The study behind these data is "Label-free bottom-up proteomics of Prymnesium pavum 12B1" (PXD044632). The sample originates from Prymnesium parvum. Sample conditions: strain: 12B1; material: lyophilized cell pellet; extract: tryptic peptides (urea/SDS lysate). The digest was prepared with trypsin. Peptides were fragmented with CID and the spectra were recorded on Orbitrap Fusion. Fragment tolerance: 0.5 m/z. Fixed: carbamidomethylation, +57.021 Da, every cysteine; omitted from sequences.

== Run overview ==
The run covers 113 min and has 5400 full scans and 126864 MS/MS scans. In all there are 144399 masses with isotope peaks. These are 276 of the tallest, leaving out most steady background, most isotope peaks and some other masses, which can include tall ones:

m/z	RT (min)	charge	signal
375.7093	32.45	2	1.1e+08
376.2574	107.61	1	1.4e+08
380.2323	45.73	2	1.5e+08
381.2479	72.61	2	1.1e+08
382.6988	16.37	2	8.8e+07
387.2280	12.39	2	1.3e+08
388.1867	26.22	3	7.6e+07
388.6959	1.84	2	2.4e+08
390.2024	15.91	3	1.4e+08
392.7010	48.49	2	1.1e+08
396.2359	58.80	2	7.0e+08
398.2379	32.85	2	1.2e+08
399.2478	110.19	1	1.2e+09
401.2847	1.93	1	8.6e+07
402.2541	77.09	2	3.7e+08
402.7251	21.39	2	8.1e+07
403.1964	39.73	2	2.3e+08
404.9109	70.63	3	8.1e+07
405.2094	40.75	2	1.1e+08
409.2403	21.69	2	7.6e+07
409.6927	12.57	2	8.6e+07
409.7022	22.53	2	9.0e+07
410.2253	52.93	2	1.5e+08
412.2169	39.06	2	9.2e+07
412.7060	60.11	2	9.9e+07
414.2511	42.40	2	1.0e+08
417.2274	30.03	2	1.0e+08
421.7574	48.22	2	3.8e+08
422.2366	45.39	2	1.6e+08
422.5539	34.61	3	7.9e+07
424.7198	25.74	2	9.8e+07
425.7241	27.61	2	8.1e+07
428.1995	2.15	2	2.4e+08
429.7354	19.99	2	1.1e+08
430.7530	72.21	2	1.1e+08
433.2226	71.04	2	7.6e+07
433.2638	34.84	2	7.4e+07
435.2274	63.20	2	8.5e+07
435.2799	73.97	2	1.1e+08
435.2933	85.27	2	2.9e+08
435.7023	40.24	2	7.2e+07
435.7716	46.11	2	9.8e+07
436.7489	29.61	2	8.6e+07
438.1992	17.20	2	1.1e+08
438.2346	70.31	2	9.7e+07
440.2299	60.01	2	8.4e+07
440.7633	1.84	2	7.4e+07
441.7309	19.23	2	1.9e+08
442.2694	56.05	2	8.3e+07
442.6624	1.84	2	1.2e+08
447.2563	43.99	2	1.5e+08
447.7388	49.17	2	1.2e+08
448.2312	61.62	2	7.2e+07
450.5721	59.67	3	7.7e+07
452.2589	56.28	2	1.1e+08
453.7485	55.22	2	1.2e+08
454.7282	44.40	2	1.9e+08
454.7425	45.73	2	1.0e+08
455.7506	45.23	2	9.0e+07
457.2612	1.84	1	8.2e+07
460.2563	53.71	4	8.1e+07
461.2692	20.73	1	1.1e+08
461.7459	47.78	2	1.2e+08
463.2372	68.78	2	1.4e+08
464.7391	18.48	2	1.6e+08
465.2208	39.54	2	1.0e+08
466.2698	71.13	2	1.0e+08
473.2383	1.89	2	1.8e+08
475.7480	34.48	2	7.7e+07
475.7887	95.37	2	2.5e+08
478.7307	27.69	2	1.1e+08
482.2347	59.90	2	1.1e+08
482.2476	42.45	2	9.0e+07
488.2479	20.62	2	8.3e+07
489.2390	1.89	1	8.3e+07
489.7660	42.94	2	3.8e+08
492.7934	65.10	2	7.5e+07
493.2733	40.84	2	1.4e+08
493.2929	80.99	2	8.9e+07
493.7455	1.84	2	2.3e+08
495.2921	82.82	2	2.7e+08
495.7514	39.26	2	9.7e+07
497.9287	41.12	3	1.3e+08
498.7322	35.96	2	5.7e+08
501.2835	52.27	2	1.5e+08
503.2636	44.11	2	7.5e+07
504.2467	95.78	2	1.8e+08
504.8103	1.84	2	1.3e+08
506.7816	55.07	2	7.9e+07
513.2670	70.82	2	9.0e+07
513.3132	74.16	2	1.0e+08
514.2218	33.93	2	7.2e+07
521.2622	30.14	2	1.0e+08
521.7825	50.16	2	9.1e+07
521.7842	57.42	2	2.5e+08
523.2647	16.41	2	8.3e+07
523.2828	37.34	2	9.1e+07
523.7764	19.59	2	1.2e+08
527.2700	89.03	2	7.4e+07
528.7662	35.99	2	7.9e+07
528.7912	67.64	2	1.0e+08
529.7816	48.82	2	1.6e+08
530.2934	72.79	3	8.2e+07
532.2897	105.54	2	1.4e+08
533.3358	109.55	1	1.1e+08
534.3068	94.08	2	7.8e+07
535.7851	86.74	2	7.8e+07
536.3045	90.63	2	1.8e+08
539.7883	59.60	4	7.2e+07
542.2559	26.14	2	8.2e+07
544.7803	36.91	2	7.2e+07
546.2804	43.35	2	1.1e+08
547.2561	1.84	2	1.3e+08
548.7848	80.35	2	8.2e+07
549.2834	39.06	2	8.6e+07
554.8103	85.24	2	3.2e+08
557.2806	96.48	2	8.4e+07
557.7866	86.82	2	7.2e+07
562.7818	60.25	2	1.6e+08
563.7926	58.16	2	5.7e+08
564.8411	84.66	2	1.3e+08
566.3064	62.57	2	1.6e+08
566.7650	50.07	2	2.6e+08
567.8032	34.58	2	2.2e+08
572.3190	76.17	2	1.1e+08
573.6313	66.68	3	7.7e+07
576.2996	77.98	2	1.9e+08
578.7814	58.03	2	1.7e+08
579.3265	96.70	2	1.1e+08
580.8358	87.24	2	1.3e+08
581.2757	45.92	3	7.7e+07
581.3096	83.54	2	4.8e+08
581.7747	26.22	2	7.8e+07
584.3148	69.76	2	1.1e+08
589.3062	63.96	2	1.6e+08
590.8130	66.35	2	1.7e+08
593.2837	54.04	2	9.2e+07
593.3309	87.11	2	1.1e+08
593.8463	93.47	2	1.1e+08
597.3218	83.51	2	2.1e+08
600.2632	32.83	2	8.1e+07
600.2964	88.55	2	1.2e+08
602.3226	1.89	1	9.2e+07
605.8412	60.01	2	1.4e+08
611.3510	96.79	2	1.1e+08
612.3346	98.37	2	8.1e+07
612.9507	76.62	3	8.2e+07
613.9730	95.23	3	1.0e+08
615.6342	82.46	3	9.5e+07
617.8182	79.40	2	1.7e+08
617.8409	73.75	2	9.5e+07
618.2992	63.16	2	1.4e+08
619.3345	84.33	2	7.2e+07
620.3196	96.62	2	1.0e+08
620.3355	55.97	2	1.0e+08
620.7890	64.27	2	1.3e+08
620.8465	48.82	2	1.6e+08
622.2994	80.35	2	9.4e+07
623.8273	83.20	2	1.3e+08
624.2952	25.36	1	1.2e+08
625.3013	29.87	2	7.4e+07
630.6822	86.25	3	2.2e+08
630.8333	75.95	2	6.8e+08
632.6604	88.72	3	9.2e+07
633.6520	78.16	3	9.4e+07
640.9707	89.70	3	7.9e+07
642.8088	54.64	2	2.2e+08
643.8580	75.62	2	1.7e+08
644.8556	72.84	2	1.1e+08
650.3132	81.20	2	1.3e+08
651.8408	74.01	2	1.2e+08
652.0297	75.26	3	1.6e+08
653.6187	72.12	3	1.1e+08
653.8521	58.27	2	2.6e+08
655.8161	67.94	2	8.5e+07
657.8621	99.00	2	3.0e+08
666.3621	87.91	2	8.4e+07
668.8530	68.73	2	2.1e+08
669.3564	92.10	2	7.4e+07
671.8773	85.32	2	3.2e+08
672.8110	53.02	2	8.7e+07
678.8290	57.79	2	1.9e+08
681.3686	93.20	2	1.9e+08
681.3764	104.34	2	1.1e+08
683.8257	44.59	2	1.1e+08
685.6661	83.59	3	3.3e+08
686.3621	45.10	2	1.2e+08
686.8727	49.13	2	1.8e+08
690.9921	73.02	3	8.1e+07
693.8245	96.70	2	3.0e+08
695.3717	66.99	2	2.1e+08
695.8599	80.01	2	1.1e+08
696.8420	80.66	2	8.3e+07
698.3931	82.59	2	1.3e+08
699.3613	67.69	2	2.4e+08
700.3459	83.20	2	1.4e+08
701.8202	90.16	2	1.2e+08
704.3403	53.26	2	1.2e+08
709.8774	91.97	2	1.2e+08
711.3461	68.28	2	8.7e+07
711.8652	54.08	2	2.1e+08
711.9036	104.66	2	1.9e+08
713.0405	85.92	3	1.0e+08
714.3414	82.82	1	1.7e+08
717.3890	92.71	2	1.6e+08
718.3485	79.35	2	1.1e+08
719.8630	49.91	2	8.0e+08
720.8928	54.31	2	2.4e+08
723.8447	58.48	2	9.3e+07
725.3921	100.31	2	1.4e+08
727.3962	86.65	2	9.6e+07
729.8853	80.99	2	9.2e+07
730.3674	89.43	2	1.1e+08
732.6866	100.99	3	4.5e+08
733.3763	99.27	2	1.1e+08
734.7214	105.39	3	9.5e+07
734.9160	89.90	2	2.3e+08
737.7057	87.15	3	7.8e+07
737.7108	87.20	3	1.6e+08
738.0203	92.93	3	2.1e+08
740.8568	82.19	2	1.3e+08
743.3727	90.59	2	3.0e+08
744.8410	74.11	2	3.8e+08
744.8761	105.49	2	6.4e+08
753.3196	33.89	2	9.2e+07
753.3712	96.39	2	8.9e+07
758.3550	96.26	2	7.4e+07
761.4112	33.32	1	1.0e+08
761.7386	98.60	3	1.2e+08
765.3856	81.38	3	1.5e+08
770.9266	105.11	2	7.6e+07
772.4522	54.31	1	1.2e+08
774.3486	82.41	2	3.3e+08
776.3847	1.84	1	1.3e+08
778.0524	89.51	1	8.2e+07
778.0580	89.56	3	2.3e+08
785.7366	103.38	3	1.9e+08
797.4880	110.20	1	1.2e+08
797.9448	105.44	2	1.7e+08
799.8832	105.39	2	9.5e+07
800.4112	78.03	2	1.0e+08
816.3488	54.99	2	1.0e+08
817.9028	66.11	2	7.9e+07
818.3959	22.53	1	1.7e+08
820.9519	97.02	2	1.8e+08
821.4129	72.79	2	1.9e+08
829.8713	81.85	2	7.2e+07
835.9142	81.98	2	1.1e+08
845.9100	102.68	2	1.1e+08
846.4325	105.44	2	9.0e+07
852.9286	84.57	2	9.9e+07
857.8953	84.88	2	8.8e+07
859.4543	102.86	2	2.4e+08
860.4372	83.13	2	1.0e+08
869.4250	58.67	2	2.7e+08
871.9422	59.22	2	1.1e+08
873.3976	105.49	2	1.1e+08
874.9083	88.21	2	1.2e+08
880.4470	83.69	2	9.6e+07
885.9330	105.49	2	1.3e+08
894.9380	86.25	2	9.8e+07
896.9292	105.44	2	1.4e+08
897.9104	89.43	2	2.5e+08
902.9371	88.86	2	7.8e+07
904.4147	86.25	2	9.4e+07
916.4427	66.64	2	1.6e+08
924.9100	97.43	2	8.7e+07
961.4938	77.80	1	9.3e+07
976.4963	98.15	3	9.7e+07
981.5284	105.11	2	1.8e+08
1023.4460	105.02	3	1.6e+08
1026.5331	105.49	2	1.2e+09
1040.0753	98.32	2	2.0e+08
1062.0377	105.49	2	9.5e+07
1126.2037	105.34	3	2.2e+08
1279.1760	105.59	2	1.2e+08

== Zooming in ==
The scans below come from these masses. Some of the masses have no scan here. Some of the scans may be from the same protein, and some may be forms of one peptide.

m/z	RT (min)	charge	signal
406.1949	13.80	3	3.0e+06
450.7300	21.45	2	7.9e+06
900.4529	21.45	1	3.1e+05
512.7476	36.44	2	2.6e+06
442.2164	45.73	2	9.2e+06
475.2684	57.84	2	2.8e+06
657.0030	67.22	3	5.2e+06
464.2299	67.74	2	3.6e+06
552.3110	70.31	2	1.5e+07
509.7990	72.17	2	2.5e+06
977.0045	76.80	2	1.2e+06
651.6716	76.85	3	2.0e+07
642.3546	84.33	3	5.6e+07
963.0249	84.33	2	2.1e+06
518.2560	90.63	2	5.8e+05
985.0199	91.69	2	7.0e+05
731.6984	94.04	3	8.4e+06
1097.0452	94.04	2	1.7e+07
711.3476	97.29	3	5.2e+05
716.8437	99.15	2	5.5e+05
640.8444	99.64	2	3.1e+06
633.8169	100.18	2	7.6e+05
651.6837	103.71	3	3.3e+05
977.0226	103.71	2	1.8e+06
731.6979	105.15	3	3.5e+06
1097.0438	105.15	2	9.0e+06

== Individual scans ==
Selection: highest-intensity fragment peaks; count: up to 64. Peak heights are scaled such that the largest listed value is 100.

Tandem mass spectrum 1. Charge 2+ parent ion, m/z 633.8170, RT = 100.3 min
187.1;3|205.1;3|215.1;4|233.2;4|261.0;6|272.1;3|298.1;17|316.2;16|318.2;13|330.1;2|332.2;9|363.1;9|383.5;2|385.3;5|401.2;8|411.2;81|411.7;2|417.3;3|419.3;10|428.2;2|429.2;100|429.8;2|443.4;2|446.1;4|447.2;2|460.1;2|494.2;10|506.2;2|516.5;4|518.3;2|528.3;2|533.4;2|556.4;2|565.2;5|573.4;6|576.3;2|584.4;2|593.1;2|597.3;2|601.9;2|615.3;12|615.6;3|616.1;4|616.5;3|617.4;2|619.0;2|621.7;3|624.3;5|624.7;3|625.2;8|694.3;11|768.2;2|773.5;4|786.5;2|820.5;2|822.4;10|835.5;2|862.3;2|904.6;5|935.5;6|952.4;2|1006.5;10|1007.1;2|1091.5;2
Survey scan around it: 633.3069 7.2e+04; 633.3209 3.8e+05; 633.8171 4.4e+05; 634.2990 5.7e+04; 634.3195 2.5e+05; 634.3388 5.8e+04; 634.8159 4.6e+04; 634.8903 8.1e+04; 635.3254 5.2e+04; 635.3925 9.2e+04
Match: LFALQEAMGMR
ID confidence: 0.99
Next best: -
From: Vta1/callose synthase N-terminal domain-containing protein (AB1Y20_008041, A0AB34IT26)
What each peak is: 363.1 y3; 494.2 y4; 565.2 y5; 694.3 y6; 822.4 y7; 411.2 y7 2+; 935.5 y8; 1006.5 y9; 332.2 b3; 573.4 b5; 773.5 b7; 904.6 b8; 556.4 b5-NH3; 233.2 a2; 417.3 a4

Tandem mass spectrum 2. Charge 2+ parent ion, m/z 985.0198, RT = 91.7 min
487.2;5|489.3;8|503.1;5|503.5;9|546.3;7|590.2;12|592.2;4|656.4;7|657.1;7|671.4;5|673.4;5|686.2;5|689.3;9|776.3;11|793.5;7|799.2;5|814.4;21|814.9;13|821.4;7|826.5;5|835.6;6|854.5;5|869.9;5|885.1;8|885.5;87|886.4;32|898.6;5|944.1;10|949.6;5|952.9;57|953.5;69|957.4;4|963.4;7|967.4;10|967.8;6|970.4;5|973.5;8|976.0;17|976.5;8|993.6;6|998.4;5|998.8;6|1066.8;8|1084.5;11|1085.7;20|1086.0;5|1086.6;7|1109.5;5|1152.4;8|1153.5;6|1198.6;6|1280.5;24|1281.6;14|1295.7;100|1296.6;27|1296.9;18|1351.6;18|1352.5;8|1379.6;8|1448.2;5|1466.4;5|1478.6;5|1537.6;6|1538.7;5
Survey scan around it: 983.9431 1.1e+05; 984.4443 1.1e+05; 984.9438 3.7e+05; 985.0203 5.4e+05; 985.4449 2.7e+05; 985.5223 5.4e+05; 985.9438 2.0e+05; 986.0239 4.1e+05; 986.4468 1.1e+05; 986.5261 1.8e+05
Match: [+27.9949]-VVDM[+15.9949]GKPISIPVGEGTLGR
ID confidence: 0.85
Next best: -
From: ATP synthase subunit beta (AB1Y20_021215, A0AB34JI36)
What each peak is: 503.5 y5; 689.3 y7; 885.5 y9; 998.8 y10; 1085.7 y11; 1198.6 y12; 1295.7 y13; 814.4 y16 2+; 489.3 b4; 546.3 b5; 1084.5 b10; 1280.5 b12; 671.4 y7-H2O; 656.4 b6-H2O; 953.5 b9-H2O; 1066.8 b10-H2O; 976.0 precursor-H2O 2+; 886.4 y9 iso1; 1281.6 b12 iso1; 1296.6 y13 iso1

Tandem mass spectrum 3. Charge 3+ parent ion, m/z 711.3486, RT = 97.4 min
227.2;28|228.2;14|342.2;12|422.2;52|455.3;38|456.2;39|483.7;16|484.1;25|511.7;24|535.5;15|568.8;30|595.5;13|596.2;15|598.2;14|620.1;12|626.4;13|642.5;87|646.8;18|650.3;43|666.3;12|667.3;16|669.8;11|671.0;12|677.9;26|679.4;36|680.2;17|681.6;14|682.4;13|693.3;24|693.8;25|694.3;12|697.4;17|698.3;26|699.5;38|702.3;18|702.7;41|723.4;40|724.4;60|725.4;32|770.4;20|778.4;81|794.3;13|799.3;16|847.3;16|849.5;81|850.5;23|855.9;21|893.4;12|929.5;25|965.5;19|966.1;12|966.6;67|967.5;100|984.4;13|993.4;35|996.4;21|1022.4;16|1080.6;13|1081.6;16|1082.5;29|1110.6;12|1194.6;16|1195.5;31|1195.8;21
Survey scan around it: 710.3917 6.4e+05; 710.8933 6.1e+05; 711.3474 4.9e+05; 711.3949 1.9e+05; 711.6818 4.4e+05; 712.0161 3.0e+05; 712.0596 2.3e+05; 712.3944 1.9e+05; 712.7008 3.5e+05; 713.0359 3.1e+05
Match: TEHAQVQVENFAQDLFQK
ID confidence: 0.99
Next best: -
From: Vta1/callose synthase N-terminal domain-containing protein (AB1Y20_008041, A0AB34IT26)
What each peak is: 422.2 y3; 535.5 y4; 650.3 y5; 778.4 y6; 849.5 y7; 996.4 y8; 1110.6 y9; 669.8 y11 2+; 666.3 b6; 794.3 b7; 893.4 b8; 1022.4 b9; 511.7 b9 2+; 568.8 b10 2+; 642.5 b11 2+; 799.3 b14 2+; 855.9 b15 2+; 929.5 b16 2+; 993.4 b17 2+; 984.4 b17-H2O 2+; 677.9 b12 2+ or y17 3+; 850.5 y7 iso1

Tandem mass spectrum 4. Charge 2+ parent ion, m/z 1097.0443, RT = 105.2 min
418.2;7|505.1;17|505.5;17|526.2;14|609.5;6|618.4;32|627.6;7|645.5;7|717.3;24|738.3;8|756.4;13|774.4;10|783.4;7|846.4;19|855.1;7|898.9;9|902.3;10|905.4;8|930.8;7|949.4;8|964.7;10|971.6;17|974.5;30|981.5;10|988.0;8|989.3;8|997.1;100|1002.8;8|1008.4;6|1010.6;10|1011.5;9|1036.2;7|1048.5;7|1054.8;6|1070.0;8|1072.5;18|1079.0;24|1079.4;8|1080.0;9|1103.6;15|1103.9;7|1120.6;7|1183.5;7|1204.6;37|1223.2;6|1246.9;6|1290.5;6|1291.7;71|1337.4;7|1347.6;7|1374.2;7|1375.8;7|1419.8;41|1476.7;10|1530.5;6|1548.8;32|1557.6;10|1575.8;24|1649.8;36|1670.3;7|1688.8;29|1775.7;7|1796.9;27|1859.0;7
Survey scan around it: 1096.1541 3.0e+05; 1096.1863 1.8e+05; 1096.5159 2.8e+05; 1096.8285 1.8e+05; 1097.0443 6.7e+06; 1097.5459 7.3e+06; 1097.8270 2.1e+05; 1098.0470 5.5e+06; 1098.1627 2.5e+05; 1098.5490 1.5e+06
Match: EAPVFTEQSTEQEVLSTGIK
ID confidence: 0.99
Next best: -
From: ATP synthase subunit beta (AB1Y20_021215, A0AB34JI36)
What each peak is: 418.2 y4; 505.1 y5; 618.4 y6; 717.3 y7; 846.4 y8; 974.5 y9; 1103.6 y10; 1204.6 y11; 1291.7 y12; 1419.8 y13; 1548.8 y14; 1649.8 y15; 1796.9 y16; 898.9 y16 2+; 997.1 y18 2+; 645.5 b6; 774.4 b7; 902.3 b8; 989.3 b9; 1347.6 b12; 1476.7 b13; 1575.8 b14; 1688.8 b15; 988.0 y18-H2O 2+; 526.2 b5-H2O; 756.4 b7-H2O; 971.6 b9-H2O; 1072.5 b10-H2O; 1557.6 b14-H2O; 1859.0 b17-H2O

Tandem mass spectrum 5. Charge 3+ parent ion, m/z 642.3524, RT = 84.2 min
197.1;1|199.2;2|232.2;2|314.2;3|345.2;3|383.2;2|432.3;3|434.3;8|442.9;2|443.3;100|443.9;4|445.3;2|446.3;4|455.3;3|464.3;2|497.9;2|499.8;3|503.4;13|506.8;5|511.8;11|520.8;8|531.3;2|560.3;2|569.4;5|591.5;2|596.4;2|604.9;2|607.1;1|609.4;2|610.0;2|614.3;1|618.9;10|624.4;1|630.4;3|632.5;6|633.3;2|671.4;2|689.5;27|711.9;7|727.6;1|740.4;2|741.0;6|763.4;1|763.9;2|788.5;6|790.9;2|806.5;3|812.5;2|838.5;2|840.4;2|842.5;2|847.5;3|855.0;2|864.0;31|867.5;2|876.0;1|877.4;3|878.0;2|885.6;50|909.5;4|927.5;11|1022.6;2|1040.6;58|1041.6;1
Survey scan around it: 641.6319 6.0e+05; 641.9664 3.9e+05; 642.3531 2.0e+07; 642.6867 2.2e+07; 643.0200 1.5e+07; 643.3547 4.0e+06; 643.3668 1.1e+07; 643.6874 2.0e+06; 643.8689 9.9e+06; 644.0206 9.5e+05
Against scan 2, this peptide measures about 43.99 Da lighter. The peaks in common include scan 2's y5, y7 and y9. Shifted by that mass: scan 2's b10 to 1040.6.
Match: VVDMGKPISIPVGEGTLGR
ID confidence: 0.99
Next best: -
From: ATP synthase subunit beta (AB1Y20_021215, A0AB34JI36)
What each peak is: 232.2 y2; 446.3 y4; 503.4 y5; 632.5 y6; 689.5 y7; 788.5 y8; 885.6 y9; 443.3 y9 2+; 499.8 y10 2+; 806.5 y16 2+; 864.0 y17 2+; 199.2 b2; 314.2 b3; 630.4 b6; 840.4 b8; 927.5 b9; 1040.6 b10; 520.8 b10 2+; 569.4 b11 2+; 618.9 b12 2+; 711.9 b14 2+; 740.4 b15 2+; 847.5 b17 2+; 434.3 y9-H2O 2+; 455.3 b9-H2O 2+; 511.8 b10-H2O 2+; 812.5 a8; 633.3 y6 iso1; 1041.6 b10 iso1

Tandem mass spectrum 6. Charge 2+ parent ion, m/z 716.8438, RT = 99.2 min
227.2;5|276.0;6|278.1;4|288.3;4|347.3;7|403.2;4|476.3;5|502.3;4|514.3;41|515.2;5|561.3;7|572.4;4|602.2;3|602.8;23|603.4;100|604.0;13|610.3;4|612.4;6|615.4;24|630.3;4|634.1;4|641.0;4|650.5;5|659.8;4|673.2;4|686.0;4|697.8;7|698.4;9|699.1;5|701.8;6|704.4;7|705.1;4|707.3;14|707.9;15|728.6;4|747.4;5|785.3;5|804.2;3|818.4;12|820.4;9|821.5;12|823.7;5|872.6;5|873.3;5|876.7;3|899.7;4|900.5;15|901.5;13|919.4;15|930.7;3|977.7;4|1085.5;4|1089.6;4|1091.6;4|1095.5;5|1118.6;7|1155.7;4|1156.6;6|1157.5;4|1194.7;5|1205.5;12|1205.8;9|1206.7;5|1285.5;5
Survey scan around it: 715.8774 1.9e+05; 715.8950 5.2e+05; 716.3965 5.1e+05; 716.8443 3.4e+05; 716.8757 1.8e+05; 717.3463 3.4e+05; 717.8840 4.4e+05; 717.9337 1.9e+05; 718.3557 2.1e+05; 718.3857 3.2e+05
Match: AGWSMDGLTPELR
ID confidence: 0.99
Next best: -
From: Uncharacterized protein (AB1Y20_022508, A0AB34JGG4)
What each peak is: 288.3 y2; 514.3 y4; 615.4 y5; 728.6 y6; 900.5 y8; 1118.6 y10; 818.4 b8; 919.4 b9; 630.3 b6-H2O; 707.9 precursor-H2O 2+

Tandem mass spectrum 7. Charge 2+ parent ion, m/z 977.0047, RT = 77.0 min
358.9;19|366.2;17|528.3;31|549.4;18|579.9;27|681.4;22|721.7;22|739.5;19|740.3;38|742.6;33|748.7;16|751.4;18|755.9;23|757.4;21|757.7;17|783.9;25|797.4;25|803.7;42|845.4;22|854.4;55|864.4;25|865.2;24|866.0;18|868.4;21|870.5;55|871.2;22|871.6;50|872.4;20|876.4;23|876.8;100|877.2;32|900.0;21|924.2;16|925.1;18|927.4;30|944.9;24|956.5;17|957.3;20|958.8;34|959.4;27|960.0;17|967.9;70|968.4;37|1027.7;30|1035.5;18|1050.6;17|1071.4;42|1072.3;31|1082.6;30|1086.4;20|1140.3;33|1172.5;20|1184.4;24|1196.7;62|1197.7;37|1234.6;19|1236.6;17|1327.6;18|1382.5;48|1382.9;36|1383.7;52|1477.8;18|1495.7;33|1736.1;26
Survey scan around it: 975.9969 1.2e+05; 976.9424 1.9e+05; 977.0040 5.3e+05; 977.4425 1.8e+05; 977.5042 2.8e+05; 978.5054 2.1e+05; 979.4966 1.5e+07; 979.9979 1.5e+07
Match: IMNVIGEPIDERGPVDAK
ID confidence: 0.99
Next best: -
From: ATP synthase subunit beta (AB1Y20_021215, A0AB34JI36)
What each peak is: 742.6 y7; 1196.7 y11; 1382.5 y13; 1495.7 y14; 748.7 y14 2+; 757.4 b7; 854.4 b8; 1082.6 b10; 1736.1 b16; 1477.8 y14-H2O; 739.5 b7-H2O; 740.3 b7-NH3; 967.9 precursor-H2O 2+; 1197.7 y11 iso1

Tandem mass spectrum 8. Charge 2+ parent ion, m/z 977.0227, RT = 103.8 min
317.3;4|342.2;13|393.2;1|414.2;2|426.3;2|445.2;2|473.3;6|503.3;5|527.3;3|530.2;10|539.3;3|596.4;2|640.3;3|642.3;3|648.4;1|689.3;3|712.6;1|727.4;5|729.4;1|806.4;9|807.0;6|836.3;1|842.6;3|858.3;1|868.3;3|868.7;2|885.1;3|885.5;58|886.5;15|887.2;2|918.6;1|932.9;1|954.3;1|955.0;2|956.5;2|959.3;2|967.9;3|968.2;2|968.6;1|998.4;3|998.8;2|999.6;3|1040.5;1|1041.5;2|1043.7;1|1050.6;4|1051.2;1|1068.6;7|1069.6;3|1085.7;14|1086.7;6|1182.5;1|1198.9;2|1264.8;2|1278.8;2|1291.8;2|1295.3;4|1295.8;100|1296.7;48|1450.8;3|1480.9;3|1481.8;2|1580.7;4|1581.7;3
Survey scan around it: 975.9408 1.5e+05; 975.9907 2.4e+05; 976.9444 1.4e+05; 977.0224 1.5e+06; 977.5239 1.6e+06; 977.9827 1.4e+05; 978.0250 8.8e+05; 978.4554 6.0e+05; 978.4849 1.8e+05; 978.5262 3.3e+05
Against scan 2, this peptide measures about 15.99 Da lighter. The peaks in common include that scan's y5, y7, y9, y10, y11 and y13. Shifted by that mass, divided by the ion's charge: scan 2's b4 to 473.3, b5 to 530.2, b12 to 1264.8, y16 2+ to 806.4.
Match: [+27.9949]-VVDMGKPISIPVGEGTLGR
ID confidence: 0.85
Next best: -
From: ATP synthase subunit beta (AB1Y20_021215, A0AB34JI36)
What each peak is: 503.3 y5; 689.3 y7; 885.5 y9; 998.4 y10; 1085.7 y11; 1295.8 y13; 1480.9 y15; 806.4 y16 2+; 342.2 b3; 473.3 b4; 530.2 b5; 1264.8 b12; 1450.8 b14; 640.3 b6-H2O; 1050.6 b10-H2O; 445.2 a4; 727.4 a7; 886.5 y9 iso1; 1086.7 y11 iso1; 1296.7 y13 iso1; 1481.8 y15 iso1

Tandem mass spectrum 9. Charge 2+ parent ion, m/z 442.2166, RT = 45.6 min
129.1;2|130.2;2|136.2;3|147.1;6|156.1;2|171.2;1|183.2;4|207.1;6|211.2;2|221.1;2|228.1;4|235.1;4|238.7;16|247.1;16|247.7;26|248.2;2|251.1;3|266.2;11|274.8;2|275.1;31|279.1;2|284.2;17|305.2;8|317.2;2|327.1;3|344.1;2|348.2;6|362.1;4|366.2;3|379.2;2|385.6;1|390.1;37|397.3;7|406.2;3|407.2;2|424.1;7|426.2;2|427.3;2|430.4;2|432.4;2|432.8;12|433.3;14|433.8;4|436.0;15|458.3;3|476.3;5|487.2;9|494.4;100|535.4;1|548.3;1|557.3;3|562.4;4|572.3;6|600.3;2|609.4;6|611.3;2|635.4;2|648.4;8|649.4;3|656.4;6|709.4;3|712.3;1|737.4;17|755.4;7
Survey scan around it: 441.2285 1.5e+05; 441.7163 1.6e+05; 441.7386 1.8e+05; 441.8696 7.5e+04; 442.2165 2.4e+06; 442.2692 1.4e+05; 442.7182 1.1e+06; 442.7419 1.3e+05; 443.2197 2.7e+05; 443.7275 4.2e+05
Match: [-17.0265]-QYDPIHK
ID confidence: 0.99
Next best: -
From: ATP synthase subunit beta (AB1Y20_021215, A0AB34JI36)
What each peak is: 147.1 y1; 284.2 y2; 397.3 y3; 494.4 y4; 247.7 y4 2+; 609.4 y5; 305.2 y5 2+; 275.1 b2; 390.1 b3; 487.2 b4; 600.3 b5; 737.4 b6; 129.1 y1-H2O; 266.2 y2-H2O; 379.2 y3-H2O; 476.3 y4-H2O; 247.1 a2; 362.1 a3; 572.3 a5; 709.4 a6; 433.3 precursor-H2O 2+; 136.2 imm Y

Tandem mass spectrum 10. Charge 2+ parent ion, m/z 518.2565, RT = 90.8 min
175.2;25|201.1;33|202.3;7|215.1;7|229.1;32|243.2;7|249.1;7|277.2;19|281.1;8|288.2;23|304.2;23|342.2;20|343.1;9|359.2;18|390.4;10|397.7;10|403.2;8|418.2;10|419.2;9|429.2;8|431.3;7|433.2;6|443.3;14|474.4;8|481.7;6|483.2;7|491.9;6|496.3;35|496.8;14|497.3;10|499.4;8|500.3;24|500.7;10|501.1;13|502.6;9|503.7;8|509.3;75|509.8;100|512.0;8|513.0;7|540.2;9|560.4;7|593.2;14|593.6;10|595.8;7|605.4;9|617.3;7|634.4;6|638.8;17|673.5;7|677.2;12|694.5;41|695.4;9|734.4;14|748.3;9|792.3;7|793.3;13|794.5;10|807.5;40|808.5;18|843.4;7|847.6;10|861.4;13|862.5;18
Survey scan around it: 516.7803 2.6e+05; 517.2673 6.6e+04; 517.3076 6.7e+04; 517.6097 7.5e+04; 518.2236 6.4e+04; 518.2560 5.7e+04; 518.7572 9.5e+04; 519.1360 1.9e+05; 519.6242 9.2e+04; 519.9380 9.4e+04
Match: unidentified

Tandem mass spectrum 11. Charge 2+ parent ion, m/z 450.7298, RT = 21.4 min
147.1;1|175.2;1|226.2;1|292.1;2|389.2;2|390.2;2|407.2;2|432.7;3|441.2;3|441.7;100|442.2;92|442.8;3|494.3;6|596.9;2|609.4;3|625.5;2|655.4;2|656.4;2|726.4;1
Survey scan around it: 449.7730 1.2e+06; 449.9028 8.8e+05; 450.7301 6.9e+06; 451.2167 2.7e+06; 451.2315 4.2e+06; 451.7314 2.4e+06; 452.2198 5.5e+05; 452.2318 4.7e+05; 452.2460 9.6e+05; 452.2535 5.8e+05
Compared with scan 9, the neutral mass is about 17.03 Da heavier. Shared peaks include that scan's y1, y4 and y5.
Match: QYDPIHK
ID confidence: 0.95
Next best: -
From: ATP synthase subunit beta (AB1Y20_021215, A0AB34JI36)
What each peak is: 147.1 y1; 494.3 y4; 609.4 y5; 389.2 b3-H2O; 390.2 b3-NH3; 441.7 precursor-H2O 2+

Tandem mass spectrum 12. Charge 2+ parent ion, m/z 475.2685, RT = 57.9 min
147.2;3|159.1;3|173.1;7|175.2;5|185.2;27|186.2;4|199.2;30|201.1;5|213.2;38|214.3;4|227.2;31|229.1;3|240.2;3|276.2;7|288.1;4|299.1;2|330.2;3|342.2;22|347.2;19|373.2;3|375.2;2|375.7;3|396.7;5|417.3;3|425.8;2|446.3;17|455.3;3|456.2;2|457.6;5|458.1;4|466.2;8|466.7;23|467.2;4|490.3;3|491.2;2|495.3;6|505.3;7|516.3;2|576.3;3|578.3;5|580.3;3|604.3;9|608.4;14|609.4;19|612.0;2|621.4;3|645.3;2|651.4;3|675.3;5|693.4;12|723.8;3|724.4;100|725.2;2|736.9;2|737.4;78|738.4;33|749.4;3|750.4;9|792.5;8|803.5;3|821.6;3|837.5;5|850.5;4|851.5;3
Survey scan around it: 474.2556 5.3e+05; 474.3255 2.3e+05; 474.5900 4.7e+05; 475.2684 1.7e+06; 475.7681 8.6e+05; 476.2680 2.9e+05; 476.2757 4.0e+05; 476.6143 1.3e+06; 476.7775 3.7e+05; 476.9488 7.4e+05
Match: VLELNYAK
ID confidence: 0.95
Next best: -
From: Farnesyl pyrophosphate synthase (AB1Y20_001521, A0AB34KC95)
What each peak is: 147.2 y1; 495.3 y4; 608.4 y5; 737.4 y6; 850.5 y7; 213.2 b2; 342.2 b3; 455.3 b4; 803.5 b7; 201.1 y2-NH3; 185.2 a2; 738.4 y6 iso1

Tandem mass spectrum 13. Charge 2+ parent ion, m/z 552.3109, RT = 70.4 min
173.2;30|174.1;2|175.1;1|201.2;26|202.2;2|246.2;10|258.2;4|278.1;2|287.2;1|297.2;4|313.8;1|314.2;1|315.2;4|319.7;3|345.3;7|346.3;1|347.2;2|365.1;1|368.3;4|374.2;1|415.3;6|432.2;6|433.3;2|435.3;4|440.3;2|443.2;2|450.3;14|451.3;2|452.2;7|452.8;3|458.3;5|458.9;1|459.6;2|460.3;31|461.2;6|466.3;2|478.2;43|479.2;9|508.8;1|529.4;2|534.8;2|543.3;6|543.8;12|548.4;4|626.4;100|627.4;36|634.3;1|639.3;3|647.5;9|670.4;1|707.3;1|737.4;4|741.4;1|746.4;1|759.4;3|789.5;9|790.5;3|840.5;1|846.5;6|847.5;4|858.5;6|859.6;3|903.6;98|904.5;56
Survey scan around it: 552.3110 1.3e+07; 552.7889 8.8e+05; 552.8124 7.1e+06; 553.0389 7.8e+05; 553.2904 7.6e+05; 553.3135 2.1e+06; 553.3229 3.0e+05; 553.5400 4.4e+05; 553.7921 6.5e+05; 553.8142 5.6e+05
Match: ISGTVTIWAR
ID confidence: 0.98
Next best: -
From: Uncharacterized protein (AB1Y20_021572, A0AB34JJ21)
What each peak is: 246.2 y2; 432.2 y3; 846.5 y7; 903.6 y8; 201.2 b2; 258.2 b3; 458.3 b5; 858.5 b8; 415.3 y3-NH3; 173.2 a2; 433.3 y3 iso1; 847.5 y7 iso1; 859.6 b8 iso1; 904.5 y8 iso1

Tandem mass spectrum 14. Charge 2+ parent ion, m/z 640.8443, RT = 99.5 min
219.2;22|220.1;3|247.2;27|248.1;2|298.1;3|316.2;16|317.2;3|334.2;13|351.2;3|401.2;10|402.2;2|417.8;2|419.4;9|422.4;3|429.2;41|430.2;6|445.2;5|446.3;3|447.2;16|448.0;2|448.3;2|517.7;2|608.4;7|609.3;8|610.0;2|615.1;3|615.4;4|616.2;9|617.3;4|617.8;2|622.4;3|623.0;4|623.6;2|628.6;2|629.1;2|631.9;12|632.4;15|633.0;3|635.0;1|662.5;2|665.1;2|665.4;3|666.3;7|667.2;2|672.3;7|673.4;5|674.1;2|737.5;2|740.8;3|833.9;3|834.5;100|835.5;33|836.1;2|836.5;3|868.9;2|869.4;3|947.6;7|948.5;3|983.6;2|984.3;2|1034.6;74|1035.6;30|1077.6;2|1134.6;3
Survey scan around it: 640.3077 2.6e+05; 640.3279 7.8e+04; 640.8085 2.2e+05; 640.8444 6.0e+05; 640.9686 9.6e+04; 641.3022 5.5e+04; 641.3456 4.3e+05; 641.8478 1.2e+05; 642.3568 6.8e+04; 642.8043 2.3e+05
Match: FVSLPDSIAGFK
ID confidence: 0.99
Next best: -
From: ATP synthase subunit beta (AB1Y20_021215, A0AB34JI36)
What each peak is: 351.2 y3; 622.4 y6; 834.5 y8; 417.8 y8 2+; 947.6 y9; 1034.6 y10; 247.2 b2; 334.2 b3; 447.2 b4; 1134.6 b11; 316.2 b3-H2O; 429.2 b4-H2O; 219.2 a2; 419.4 a4; 631.9 precursor-H2O 2+; 430.2 b4-H2O iso1; 835.5 y8 iso1; 948.5 y9 iso1; 1035.6 y10 iso1

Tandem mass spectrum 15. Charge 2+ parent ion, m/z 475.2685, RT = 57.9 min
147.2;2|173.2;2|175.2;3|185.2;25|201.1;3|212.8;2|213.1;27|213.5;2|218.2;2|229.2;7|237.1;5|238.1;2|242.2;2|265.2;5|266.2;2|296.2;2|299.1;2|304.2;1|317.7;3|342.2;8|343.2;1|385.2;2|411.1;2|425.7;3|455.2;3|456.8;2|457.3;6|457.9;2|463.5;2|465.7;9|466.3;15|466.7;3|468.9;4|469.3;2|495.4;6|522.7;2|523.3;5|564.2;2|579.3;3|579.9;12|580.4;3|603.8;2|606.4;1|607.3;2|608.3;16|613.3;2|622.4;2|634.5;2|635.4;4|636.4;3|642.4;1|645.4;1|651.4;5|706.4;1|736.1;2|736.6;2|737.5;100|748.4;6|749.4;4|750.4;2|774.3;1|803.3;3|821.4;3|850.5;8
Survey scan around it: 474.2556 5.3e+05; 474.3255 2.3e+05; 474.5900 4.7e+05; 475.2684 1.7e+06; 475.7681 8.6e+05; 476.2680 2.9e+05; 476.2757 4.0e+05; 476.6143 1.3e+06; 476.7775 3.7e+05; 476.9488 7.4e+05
The same precursor as scan 12 and at about the same time. The peaks in common include that scan's b2, b3, b4, b7, y4, y5, y6 and y7.
Match: VLELNYAK
ID confidence: 0.99
Next best: -
From: Farnesyl pyrophosphate synthase (AB1Y20_001521, A0AB34KC95)
What each peak is: 495.4 y4; 608.3 y5; 737.5 y6; 850.5 y7; 425.7 y7 2+; 213.1 b2; 342.2 b3; 455.2 b4; 803.3 b7; 201.1 y2-NH3; 185.2 a2; 466.3 precursor-H2O 2+

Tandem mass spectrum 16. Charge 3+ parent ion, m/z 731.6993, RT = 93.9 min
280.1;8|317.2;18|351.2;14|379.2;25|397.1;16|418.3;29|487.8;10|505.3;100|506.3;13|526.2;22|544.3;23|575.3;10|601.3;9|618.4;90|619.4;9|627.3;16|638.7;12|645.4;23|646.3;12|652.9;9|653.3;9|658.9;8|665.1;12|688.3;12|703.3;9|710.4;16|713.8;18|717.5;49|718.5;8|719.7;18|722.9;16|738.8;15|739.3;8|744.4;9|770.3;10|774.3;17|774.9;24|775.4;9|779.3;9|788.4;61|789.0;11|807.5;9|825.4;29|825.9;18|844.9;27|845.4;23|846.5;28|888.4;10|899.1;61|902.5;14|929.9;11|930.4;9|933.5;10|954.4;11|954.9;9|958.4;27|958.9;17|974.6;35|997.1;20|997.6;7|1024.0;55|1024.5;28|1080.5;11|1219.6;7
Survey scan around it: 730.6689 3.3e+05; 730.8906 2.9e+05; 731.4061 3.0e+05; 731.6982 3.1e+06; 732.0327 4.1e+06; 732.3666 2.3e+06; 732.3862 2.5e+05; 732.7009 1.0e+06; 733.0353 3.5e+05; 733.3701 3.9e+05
Same neutral mass as scan 4, in a different charge state, but 11 min earlier. Recurring here: scan 4's y4, y5, y6, y7, y8, y9, y16 2+ and y18 2+.
Match: EAPVFTEQSTEQEVLSTGIK
ID confidence: 0.99
Next best: -
From: ATP synthase subunit beta (AB1Y20_021215, A0AB34JI36)
What each peak is: 317.2 y3; 418.3 y4; 505.3 y5; 618.4 y6; 717.5 y7; 846.5 y8; 974.6 y9; 487.8 y9 2+; 710.4 y13 2+; 774.9 y14 2+; 825.4 y15 2+; 899.1 y16 2+; 997.1 y18 2+; 544.3 b5; 645.4 b6; 774.3 b7; 902.5 b8; 1219.6 b11; 738.8 b13 2+; 788.4 b14 2+; 844.9 b15 2+; 888.4 b16 2+; 1024.0 b19 2+; 280.1 b3-H2O; 627.3 b6-H2O; 929.9 b17-H2O 2+; 958.4 b18-H2O 2+; 506.3 y5 iso1; 619.4 y6 iso1; 718.5 y7 iso1

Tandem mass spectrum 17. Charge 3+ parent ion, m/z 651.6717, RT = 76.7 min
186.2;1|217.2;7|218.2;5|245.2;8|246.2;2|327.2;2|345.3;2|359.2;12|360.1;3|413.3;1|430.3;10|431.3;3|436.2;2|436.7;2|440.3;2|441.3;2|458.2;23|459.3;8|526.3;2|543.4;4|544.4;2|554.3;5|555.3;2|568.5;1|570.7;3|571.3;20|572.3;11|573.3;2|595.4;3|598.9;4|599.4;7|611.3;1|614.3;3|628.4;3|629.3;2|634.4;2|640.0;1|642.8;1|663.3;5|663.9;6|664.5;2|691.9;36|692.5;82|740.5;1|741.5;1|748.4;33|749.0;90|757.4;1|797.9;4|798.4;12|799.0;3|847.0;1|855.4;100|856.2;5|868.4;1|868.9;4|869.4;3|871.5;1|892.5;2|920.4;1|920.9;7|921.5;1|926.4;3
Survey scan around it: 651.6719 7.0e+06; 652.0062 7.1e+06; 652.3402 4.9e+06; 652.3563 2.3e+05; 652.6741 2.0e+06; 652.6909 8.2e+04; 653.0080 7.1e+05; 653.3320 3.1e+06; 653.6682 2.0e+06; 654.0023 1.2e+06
Match: IMNVIGEPIDERGPVDAK
ID confidence: 0.99
Next best: -
From: ATP synthase subunit beta (AB1Y20_021215, A0AB34JI36)
What each peak is: 436.2 y8 2+; 598.9 y11 2+; 663.3 y12 2+; 691.9 y13 2+; 748.4 y14 2+; 798.4 y15 2+; 855.4 y16 2+; 245.2 b2; 359.2 b3; 458.2 b4; 571.3 b5; 628.4 b6; 440.3 b4-H2O; 554.3 b5-NH3; 430.3 a4; 543.4 a5; 360.1 b3 iso1; 459.3 b4 iso1; 555.3 b5-NH3 iso1

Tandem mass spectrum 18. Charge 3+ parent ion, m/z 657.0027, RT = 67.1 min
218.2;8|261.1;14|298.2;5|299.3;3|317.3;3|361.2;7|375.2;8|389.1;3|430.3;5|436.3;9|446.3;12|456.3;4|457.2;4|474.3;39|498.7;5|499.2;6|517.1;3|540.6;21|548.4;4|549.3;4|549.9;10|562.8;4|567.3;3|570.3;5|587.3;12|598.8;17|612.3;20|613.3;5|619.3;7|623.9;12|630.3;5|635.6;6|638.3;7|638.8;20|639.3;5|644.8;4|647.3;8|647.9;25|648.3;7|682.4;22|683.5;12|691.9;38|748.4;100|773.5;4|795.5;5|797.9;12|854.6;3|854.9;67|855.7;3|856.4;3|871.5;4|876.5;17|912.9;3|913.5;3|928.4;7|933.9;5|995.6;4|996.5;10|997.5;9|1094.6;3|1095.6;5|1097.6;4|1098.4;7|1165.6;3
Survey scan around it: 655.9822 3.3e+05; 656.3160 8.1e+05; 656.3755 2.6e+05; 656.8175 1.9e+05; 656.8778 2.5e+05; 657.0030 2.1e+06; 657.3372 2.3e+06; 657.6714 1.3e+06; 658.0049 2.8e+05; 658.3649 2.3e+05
Against scan 17, the neutral mass is about 15.99 Da heavier. Shared peaks include scan 17's y11 2+, y13 2+, y14 2+ and y16 2+. Moved by the same mass: scan 17's b2 to 261.1, b3 to 375.2, b4 to 474.3, b5 to 587.3.
Match: IM[+15.9949]NVIGEPIDERGPVDAK
ID confidence: 0.99
Next best: -
From: ATP synthase subunit beta (AB1Y20_021215, A0AB34JI36)
What each peak is: 218.2 y2; 871.5 y8; 598.8 y11 2+; 691.9 y13 2+; 748.4 y14 2+; 797.9 y15 2+; 854.9 y16 2+; 928.4 y17 2+; 261.1 b2; 375.2 b3; 474.3 b4; 587.3 b5; 773.5 b7; 549.9 b10 2+; 876.5 b16 2+; 457.2 b4-NH3; 446.3 a4

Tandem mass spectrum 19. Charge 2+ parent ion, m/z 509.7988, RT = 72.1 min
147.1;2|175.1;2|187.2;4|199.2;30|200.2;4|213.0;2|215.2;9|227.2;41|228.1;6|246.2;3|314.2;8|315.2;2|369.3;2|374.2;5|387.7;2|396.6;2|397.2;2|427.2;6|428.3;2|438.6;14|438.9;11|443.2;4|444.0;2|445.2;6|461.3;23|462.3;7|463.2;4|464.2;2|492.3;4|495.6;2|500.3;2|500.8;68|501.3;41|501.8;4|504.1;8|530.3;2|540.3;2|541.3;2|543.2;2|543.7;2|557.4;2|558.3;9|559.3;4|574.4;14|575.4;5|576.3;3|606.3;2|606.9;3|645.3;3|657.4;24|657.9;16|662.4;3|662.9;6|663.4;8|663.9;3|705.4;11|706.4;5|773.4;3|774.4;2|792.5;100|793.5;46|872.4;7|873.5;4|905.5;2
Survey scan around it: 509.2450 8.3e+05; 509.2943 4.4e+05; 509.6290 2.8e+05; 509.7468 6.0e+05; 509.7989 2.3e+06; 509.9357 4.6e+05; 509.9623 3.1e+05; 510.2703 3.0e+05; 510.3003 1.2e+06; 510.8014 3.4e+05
Match: LLSMISQVK
ID confidence: 0.99
Next best: -
From: Farnesyl pyrophosphate synthase (AB1Y20_001521, A0AB34KC95)
What each peak is: 147.1 y1; 246.2 y2; 374.2 y3; 461.3 y4; 574.4 y5; 705.4 y6; 792.5 y7; 905.5 y8; 227.2 b2; 314.2 b3; 445.2 b4; 558.3 b5; 645.3 b6; 773.4 b7; 872.4 b8; 443.2 y4-H2O; 557.4 y5-NH3; 427.2 b4-H2O; 540.3 b5-H2O; 199.2 a2; 530.3 a5; 500.8 precursor-H2O 2+; 428.3 b4-H2O iso1; 462.3 y4 iso1; 559.3 b5 iso1; 575.4 y5 iso1; 706.4 y6 iso1; 793.5 y7 iso1; 873.5 b8 iso1

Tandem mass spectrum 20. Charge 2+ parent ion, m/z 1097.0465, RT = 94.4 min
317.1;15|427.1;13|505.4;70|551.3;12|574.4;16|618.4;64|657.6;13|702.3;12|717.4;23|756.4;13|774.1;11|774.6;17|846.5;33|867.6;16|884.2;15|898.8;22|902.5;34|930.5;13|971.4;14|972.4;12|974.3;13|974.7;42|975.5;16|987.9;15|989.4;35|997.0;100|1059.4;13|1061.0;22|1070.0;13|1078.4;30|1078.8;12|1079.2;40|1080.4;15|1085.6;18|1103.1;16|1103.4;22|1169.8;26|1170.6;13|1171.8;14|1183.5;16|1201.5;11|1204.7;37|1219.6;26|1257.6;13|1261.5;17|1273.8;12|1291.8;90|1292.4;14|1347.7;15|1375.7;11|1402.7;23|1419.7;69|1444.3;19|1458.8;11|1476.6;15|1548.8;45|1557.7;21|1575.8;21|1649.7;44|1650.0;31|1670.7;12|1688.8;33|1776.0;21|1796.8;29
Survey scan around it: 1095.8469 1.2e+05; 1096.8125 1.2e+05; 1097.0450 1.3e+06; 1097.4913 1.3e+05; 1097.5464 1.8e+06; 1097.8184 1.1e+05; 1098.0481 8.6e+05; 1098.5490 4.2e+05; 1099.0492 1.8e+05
The same neutral mass as scan 16, in a different charge state and at about the same time. Recurring here: that scan's b11, y3, y5, y6, y7, y8, y9 and y18 2+.
Match: EAPVFTEQSTEQEVLSTGIK
ID confidence: 0.99
Next best: -
From: ATP synthase subunit beta (AB1Y20_021215, A0AB34JI36)
What each peak is: 317.1 y3; 505.4 y5; 618.4 y6; 717.4 y7; 846.5 y8; 974.7 y9; 1103.4 y10; 1204.7 y11; 1291.8 y12; 1419.7 y13; 1548.8 y14; 1649.7 y15; 1796.8 y16; 997.0 y18 2+; 774.6 b7; 902.5 b8; 989.4 b9; 1219.6 b11; 1347.7 b12; 1476.6 b13; 1575.8 b14; 1688.8 b15; 1776.0 b16; 1085.6 y10-H2O; 1402.7 y13-NH3; 756.4 b7-H2O; 971.4 b9-H2O; 1201.5 b11-H2O; 1458.8 b13-H2O; 1557.7 b14-H2O; 1670.7 b15-H2O; 975.5 y9 iso1

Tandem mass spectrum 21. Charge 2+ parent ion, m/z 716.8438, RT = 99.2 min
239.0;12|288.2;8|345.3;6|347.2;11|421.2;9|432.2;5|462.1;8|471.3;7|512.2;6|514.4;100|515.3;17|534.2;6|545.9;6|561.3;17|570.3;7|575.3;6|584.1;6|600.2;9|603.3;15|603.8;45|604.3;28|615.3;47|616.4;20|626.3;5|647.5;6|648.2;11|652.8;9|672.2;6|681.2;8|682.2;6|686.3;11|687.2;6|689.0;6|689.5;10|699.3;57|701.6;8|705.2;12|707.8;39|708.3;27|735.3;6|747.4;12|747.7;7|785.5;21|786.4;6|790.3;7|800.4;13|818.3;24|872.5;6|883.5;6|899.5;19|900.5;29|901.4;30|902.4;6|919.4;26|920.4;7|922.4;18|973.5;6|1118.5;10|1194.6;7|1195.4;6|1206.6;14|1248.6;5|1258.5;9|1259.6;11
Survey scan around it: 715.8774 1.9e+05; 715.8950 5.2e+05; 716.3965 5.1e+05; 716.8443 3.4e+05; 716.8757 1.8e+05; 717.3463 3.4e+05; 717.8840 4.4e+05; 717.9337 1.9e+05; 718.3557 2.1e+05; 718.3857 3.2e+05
Same precursor as scan 6 and at about the same time. Shared peaks include that scan's b8, b9, y2, y4, y5, y8 and y10.
Match: AGWSMDGLTPELR
ID confidence: 0.99
Next best: -
From: Uncharacterized protein (AB1Y20_022508, A0AB34JGG4)
What each peak is: 288.2 y2; 514.4 y4; 615.3 y5; 785.5 y7; 900.5 y8; 1118.5 y10; 652.8 y11 2+; 648.2 b6; 705.2 b7; 818.3 b8; 919.4 b9; 1258.5 b12; 883.5 y8-NH3; 800.4 b8-H2O; 901.4 b9-H2O; 790.3 a8; 707.8 precursor-H2O 2+; 616.4 y5 iso1; 786.4 y7 iso1; 902.4 b9-H2O iso1; 920.4 b9 iso1

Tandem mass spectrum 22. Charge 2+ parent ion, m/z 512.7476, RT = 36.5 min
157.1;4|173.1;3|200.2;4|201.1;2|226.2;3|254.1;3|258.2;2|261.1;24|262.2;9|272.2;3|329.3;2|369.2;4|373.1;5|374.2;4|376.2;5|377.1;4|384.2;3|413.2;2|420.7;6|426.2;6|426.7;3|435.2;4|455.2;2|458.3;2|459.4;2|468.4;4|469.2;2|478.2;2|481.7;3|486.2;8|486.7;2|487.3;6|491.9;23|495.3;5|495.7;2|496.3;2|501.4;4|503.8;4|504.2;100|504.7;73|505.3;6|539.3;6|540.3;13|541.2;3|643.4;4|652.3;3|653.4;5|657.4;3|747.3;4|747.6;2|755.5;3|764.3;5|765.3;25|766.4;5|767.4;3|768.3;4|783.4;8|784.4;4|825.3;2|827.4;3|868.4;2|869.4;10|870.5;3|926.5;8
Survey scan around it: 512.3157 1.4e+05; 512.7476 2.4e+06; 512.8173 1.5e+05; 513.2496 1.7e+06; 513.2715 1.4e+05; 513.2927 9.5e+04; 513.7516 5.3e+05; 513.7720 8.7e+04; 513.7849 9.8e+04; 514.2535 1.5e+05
Match: VGTDIYDNK
ID confidence: 0.99
Next best: -
From: Farnesyl pyrophosphate synthase (AB1Y20_001521, A0AB34KC95)
What each peak is: 261.1 y2; 376.2 y3; 539.3 y4; 652.3 y5; 868.4 y7; 157.1 b2; 258.2 b3; 373.1 b4; 486.2 b5; 764.3 b7; 504.7 precursor-NH3 2+

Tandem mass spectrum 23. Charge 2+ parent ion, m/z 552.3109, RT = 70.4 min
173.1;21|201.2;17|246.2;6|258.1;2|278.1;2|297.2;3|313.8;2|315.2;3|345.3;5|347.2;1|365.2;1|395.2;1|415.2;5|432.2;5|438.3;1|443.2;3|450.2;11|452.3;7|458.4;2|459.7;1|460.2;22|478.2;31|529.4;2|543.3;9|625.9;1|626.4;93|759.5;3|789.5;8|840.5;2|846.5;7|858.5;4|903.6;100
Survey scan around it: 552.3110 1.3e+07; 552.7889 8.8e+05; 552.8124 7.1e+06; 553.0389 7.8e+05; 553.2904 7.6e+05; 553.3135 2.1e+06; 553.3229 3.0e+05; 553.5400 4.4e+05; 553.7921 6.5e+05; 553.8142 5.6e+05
The same precursor as scan 13 and at about the same time. Recurring here: scan 13's b2, b3, b5, b8, y2, y3, y7 and y8.
Match: ISGTVTIWAR
ID confidence: 0.99
Next best: -
From: Uncharacterized protein (AB1Y20_021572, A0AB34JJ21)
What each peak is: 246.2 y2; 432.2 y3; 846.5 y7; 903.6 y8; 452.3 y8 2+; 201.2 b2; 258.1 b3; 458.4 b5; 858.5 b8; 840.5 b8-H2O; 173.1 a2; 543.3 precursor-H2O 2+

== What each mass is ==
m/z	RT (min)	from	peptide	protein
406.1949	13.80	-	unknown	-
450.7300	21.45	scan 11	QYDPIHK	ATP synthase subunit beta (A0AB34JI36)
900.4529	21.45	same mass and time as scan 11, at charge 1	QYDPIHK	ATP synthase subunit beta (A0AB34JI36)
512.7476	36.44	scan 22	VGTDIYDNK	Farnesyl pyrophosphate synthase (A0AB34KC95)
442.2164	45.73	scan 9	[-17.0265]-QYDPIHK	ATP synthase subunit beta (A0AB34JI36)
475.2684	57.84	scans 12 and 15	VLELNYAK	Farnesyl pyrophosphate synthase (A0AB34KC95)
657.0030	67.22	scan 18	IM[+15.9949]NVIGEPIDERGPVDAK	ATP synthase subunit beta (A0AB34JI36)
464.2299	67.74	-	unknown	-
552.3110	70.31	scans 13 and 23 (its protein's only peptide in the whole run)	ISGTVTIWAR	Uncharacterized protein (A0AB34JJ21) (rests on one peptide)
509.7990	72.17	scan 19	LLSMISQVK	Farnesyl pyrophosphate synthase (A0AB34KC95)
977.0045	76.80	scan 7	IMNVIGEPIDERGPVDAK	ATP synthase subunit beta (A0AB34JI36)
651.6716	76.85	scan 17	IMNVIGEPIDERGPVDAK	ATP synthase subunit beta (A0AB34JI36)
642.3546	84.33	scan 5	VVDMGKPISIPVGEGTLGR	ATP synthase subunit beta (A0AB34JI36)
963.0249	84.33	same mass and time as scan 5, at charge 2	VVDMGKPISIPVGEGTLGR	ATP synthase subunit beta (A0AB34JI36)
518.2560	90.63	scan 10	unknown	-
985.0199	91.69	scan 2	[+27.9949]-VVDM[+15.9949]GKPISIPVGEGTLGR	ATP synthase subunit beta (A0AB34JI36)
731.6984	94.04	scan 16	EAPVFTEQSTEQEVLSTGIK	ATP synthase subunit beta (A0AB34JI36)
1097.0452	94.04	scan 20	EAPVFTEQSTEQEVLSTGIK	ATP synthase subunit beta (A0AB34JI36)
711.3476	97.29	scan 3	TEHAQVQVENFAQDLFQK	Vta1/callose synthase N-terminal domain-containing protein (A0AB34IT26)
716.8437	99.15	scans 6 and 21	AGWSMDGLTPELR	Uncharacterized protein (A0AB34JGG4)
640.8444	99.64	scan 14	FVSLPDSIAGFK	ATP synthase subunit beta (A0AB34JI36)
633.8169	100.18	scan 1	LFALQEAMGMR	Vta1/callose synthase N-terminal domain-containing protein (A0AB34IT26)
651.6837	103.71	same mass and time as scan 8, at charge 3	[+27.9949]-VVDMGKPISIPVGEGTLGR	ATP synthase subunit beta (A0AB34JI36)
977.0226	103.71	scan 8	[+27.9949]-VVDMGKPISIPVGEGTLGR	ATP synthase subunit beta (A0AB34JI36)
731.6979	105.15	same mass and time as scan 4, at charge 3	EAPVFTEQSTEQEVLSTGIK	ATP synthase subunit beta (A0AB34JI36)
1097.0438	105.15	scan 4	EAPVFTEQSTEQEVLSTGIK	ATP synthase subunit beta (A0AB34JI36)

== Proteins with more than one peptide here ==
- Scans 1 and 3: 2 peptides of Vta1/callose synthase N-terminal domain-containing protein (AB1Y20_008041, A0AB34IT26). These scans cover residues 37-47 and 75-92 of its 336 residues.
- Scans 2, 4, 5, 7, 8, 9, 11, 14, 16, 17, 18 and 20: 5 peptides of ATP synthase subunit beta (AB1Y20_021215, A0AB34JI36). These scans cover residues 101-164 and 456-467 of its 504 residues.
- Scans 12, 15, 19 and 22: 3 peptides of Farnesyl pyrophosphate synthase (AB1Y20_001521, A0AB34KC95). These scans cover residues 295-303, 322-329 and 362-370 of its 389 residues.